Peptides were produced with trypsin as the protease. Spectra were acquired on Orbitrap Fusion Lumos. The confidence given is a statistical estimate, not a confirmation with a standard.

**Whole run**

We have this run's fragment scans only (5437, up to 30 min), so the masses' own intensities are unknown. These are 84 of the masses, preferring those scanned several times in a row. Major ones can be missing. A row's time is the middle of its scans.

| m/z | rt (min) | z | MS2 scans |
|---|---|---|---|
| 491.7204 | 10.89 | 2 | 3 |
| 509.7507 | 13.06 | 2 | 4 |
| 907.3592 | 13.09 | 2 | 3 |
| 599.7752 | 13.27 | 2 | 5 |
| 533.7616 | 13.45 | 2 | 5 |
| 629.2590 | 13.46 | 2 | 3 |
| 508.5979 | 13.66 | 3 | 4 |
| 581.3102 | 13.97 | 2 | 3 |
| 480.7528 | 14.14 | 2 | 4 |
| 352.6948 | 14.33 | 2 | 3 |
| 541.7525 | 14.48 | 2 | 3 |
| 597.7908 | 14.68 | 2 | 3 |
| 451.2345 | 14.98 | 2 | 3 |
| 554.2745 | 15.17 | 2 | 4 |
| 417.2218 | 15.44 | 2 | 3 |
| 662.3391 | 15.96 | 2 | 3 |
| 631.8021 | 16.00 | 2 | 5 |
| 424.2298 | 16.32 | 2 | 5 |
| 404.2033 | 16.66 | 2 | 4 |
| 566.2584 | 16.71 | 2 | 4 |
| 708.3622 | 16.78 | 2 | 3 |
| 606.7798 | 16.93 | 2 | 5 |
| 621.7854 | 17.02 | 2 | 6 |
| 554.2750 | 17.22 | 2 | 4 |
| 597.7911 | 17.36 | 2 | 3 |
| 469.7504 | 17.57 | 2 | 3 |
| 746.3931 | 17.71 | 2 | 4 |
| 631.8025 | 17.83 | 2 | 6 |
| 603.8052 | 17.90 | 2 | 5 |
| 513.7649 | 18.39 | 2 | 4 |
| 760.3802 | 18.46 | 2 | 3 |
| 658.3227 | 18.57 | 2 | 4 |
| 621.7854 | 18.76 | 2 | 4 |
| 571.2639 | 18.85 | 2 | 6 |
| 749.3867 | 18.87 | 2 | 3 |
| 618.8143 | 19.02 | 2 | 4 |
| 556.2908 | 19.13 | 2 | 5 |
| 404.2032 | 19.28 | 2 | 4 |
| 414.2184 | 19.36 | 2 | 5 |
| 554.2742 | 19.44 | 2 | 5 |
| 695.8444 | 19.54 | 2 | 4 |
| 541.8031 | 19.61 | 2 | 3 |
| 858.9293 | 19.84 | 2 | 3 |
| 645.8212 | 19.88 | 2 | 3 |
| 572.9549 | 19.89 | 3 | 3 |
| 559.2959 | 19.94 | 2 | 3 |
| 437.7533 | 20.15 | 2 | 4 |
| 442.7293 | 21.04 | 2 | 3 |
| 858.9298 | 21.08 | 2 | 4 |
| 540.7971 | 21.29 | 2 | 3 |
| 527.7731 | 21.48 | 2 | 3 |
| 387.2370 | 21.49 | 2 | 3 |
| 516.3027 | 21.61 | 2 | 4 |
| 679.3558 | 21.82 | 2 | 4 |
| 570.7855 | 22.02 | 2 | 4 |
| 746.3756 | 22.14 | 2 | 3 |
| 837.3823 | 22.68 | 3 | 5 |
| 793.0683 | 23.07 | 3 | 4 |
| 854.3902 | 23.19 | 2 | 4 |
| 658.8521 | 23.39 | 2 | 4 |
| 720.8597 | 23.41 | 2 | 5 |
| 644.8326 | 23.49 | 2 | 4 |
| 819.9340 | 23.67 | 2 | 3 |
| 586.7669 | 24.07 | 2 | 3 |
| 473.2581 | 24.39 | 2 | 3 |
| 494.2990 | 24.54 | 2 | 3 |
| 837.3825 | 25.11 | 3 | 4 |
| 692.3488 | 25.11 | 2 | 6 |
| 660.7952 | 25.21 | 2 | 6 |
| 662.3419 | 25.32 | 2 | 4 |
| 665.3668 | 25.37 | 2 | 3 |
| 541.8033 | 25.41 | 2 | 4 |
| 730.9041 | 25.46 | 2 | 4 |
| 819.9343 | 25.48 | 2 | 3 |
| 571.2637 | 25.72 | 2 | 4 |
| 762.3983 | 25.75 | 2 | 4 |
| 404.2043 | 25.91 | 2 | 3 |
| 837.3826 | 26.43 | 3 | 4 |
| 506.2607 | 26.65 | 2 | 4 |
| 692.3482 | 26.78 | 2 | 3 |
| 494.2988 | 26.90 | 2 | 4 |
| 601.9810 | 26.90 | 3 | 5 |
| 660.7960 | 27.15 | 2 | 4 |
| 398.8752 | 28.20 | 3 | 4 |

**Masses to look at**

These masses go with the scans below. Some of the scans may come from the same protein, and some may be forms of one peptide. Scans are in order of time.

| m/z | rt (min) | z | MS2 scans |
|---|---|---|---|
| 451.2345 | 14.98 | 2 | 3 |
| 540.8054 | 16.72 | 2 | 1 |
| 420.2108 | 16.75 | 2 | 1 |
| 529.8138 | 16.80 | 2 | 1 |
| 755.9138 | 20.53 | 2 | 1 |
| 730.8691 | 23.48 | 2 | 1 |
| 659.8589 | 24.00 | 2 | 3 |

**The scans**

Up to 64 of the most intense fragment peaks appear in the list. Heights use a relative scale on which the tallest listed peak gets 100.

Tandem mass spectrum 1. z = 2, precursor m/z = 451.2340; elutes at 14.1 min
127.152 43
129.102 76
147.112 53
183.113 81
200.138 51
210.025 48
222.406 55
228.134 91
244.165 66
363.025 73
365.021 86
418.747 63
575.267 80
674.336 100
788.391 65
Hits: {"LNVDESPK": "99%"}
Matched peaks:
127.152 43 ?
129.102 76 y1-H2O
147.112 53 y1
183.113 81 ?
200.138 51 a2
210.025 48 ?
222.406 55 ?
228.134 91 b2
244.165 66 y2
363.025 73 ?
365.021 86 ?
418.747 63 ?
575.267 80 y5
674.336 100 y6
788.391 65 ?

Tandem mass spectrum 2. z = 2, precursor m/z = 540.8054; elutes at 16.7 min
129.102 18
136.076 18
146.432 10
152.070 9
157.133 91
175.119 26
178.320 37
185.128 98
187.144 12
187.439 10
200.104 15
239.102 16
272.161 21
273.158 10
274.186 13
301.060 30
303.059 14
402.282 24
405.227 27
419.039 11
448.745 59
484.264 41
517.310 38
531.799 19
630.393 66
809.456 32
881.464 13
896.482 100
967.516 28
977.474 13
Hits: {"LASLEELKR and a sodium ion in place of a proton (+21.982 Da), position not fixed by the fragments": "90%"}
Matched peaks:
129.102 18 ?
136.076 18 ?
146.432 10 ?
152.070 9 ?
157.133 91 a2
175.119 26 y1
178.320 37 ?
185.128 98 b2
187.144 12 ?
187.439 10 ?
200.104 15 ?
239.102 16 ?
272.161 21 b3
273.158 10 ?
274.186 13 ?
301.060 30 ?
303.059 14 ?
402.282 24 ?
405.227 27 y6^2
419.039 11 ?
448.745 59 y7^2
484.264 41 y8^2
517.310 38 ?
531.799 19 p-H2O^2
630.393 66 ?
809.456 32 y6
881.464 13 ?
896.482 100 y7
967.516 28 y8
977.474 13 ?

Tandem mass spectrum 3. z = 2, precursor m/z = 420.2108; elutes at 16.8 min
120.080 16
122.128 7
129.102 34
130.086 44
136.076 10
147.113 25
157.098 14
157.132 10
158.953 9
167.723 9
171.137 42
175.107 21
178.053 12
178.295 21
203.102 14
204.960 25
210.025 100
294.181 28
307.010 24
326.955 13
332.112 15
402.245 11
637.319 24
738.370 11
Hits: {"TTDDIFK": "90%", "TDDTIFK": "5%"}
More than one peptide fits the precursor and some of the fragments.
Matched peaks, taking the likeliest candidate:
120.080 16 F immonium
122.128 7 ?
129.102 34 y1-H2O
130.086 44 y1-NH3
136.076 10 ?
147.113 25 y1
157.098 14 ?
157.132 10 ?
158.953 9 ?
167.723 9 ?
171.137 42 ?
175.107 21 a2
178.053 12 ?
178.295 21 ?
203.102 14 b2
204.960 25 ?
210.025 100 ?
294.181 28 y2
307.010 24 ?
326.955 13 ?
332.112 15 ?
402.245 11 ?
637.319 24 y5
738.370 11 y6

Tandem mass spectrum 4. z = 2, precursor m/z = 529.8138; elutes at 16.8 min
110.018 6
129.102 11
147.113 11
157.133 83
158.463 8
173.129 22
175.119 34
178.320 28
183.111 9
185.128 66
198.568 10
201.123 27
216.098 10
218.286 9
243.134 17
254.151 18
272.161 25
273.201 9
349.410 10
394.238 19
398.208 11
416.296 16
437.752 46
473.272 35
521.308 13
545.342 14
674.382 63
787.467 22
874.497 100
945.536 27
Compared with scan 2, the neutral mass is about 21.98 Da lighter. Recurring here: scan 2's b2, b3 and y1. Shifted by that mass, divided by the ion's charge: that scan's y6 to 787.467, y6^2 to 394.238, y7 to 874.497, y7^2 to 437.752, y8 to 945.536.
Hits: {"LASLEELKR": "99%"}
Matched peaks:
110.018 6 ?
129.102 11 ?
147.113 11 ?
157.133 83 a2
158.463 8 ?
173.129 22 internal SL-CO
175.119 34 y1
178.320 28 ?
183.111 9 ?
185.128 66 b2
198.568 10 ?
201.123 27 internal SL
216.098 10 ?
218.286 9 ?
243.134 17 internal LE
254.151 18 b3-H2O
272.161 25 b3
273.201 9 ?
349.410 10 ?
394.238 19 y6^2
398.208 11 ?
416.296 16 y3
437.752 46 y7^2
473.272 35 y8^2
521.308 13 ?
545.342 14 y4
674.382 63 y5
787.467 22 y6
874.497 100 y7
945.536 27 y8

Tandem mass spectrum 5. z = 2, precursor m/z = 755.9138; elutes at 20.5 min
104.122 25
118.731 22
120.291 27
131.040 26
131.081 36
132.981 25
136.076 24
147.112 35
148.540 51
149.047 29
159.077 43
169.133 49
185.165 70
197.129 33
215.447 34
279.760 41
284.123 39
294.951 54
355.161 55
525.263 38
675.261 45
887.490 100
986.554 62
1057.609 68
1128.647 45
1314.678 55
Hits: {"VPADAAVTSTVGIGPR": "90%"}
Matched peaks:
104.122 25 ?
118.731 22 ?
120.291 27 ?
131.040 26 ?
131.081 36 ?
132.981 25 ?
136.076 24 ?
147.112 35 ?
148.540 51 ?
149.047 29 ?
159.077 43 ?
169.133 49 a2
185.165 70 ?
197.129 33 b2
215.447 34 ?
279.760 41 ?
284.123 39 internal PAD
294.951 54 ?
355.161 55 internal PADA
525.263 38 b6
675.261 45 ?
887.490 100 y9
986.554 62 y10
1057.609 68 y11
1128.647 45 y12
1314.678 55 y14

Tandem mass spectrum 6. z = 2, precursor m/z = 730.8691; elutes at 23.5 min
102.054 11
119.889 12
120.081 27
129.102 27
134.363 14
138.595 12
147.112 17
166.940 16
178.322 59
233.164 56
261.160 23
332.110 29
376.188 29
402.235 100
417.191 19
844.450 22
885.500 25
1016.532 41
Hits: {"ESDIMGVLDVPASK": "90%"}
Matched peaks:
102.054 11 a1
119.889 12 ?
120.081 27 ?
129.102 27 y1-H2O
134.363 14 ?
138.595 12 ?
147.112 17 y1
166.940 16 ?
178.322 59 ?
233.164 56 ?
261.160 23 ?
332.110 29 b3
376.188 29 ?
402.235 100 y4
417.191 19 ?
844.450 22 ?
885.500 25 y9
1016.532 41 y10

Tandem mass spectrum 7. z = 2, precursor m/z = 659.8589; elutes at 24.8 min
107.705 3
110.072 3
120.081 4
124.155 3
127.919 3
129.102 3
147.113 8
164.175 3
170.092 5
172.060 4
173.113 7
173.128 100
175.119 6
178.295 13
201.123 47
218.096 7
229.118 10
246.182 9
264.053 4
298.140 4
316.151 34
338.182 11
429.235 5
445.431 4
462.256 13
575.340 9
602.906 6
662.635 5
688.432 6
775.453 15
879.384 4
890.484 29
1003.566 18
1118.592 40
Hits: {"LSDLKHMRYR": "55%", "none of these": "45%"}
Matched peaks:
107.705 3 ?
110.072 3 H immonium
120.081 4 ?
124.155 3 ?
127.919 3 ?
129.102 3 ?
147.113 8 ?
164.175 3 ?
170.092 5 ?
172.060 4 ?
173.113 7 ?
173.128 100 a2
175.119 6 y1
178.295 13 ?
201.123 47 b2
218.096 7 ?
229.118 10 internal DL
246.182 9 ?
264.053 4 ?
298.140 4 b3-H2O
316.151 34 b3
338.182 11 y2
429.235 5 b4
445.431 4 ?
462.256 13 ?
575.340 9 ?
602.906 6 ?
662.635 5 ?
688.432 6 ?
775.453 15 ?
879.384 4 ?
890.484 29 y6
1003.566 18 y7
1118.592 40 y8

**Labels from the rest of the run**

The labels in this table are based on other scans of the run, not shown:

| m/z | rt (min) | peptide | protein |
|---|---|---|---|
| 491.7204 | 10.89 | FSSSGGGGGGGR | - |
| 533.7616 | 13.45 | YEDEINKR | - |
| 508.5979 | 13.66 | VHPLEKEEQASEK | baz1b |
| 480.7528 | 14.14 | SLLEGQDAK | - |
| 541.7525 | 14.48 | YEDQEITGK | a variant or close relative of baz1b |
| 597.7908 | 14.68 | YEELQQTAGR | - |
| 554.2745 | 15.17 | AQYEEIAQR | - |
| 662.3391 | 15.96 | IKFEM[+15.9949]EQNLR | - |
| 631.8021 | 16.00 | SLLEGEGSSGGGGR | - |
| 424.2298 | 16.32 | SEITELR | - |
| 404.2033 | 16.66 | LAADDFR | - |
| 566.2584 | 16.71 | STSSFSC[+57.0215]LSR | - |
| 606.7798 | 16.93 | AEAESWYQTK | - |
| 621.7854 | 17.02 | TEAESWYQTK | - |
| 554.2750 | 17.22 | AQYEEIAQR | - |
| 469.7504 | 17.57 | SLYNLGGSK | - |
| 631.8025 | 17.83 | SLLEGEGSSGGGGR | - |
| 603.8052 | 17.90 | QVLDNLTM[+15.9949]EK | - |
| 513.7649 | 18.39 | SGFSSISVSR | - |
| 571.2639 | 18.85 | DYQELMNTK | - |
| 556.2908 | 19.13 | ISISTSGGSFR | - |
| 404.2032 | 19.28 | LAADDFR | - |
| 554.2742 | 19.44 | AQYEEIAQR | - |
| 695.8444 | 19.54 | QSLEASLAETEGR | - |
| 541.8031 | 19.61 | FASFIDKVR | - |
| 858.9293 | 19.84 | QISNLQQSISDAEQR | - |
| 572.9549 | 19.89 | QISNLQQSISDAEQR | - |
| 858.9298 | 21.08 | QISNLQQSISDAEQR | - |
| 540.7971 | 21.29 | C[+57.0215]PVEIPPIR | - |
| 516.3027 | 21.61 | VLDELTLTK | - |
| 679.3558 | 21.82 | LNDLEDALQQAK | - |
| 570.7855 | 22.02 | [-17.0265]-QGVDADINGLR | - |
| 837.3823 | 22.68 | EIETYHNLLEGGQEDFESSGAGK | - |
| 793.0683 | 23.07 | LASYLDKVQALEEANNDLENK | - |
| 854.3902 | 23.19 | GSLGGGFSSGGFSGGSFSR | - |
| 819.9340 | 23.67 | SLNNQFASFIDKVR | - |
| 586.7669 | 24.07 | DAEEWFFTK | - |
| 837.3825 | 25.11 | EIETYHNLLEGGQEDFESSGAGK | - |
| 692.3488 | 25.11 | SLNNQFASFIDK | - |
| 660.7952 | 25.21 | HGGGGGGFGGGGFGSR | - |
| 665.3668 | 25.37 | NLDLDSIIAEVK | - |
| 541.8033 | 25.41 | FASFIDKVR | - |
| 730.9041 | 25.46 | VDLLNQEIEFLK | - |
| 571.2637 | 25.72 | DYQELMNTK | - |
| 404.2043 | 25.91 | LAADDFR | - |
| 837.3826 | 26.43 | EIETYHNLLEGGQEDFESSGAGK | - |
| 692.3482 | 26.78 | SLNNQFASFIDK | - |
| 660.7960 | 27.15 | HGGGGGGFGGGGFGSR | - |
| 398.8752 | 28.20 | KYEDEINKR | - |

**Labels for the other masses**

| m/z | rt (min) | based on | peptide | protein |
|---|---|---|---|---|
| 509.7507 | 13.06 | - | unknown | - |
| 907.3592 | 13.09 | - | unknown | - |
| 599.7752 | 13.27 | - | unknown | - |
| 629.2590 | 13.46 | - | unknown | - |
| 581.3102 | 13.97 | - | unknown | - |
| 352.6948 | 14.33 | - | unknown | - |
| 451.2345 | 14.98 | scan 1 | LNVDESPK | - |
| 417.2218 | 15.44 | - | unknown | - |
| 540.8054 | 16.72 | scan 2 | LASLEELKR, carrying a sodium ion in place of a proton (+21.982 Da) at an undetermined site | - |
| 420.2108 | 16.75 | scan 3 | TTDDIFK | - |
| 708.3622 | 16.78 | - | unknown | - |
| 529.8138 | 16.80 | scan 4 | LASLEELKR | - |
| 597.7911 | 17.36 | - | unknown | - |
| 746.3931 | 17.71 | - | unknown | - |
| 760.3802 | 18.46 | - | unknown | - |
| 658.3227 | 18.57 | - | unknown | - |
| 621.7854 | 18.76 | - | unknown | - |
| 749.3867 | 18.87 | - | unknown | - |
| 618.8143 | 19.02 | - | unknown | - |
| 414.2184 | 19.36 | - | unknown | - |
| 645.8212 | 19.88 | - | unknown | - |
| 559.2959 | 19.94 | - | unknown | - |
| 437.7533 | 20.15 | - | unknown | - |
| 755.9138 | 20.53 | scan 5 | VPADAAVTSTVGIGPR | - |
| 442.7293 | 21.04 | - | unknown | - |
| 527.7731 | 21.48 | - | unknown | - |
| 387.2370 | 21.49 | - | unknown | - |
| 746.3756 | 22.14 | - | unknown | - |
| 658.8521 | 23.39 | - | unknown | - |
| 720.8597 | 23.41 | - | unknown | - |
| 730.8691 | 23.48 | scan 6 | ESDIMGVLDVPASK | - |
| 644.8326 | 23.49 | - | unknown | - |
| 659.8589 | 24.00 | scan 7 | LSDLKHMRYR (uncertain) | - |
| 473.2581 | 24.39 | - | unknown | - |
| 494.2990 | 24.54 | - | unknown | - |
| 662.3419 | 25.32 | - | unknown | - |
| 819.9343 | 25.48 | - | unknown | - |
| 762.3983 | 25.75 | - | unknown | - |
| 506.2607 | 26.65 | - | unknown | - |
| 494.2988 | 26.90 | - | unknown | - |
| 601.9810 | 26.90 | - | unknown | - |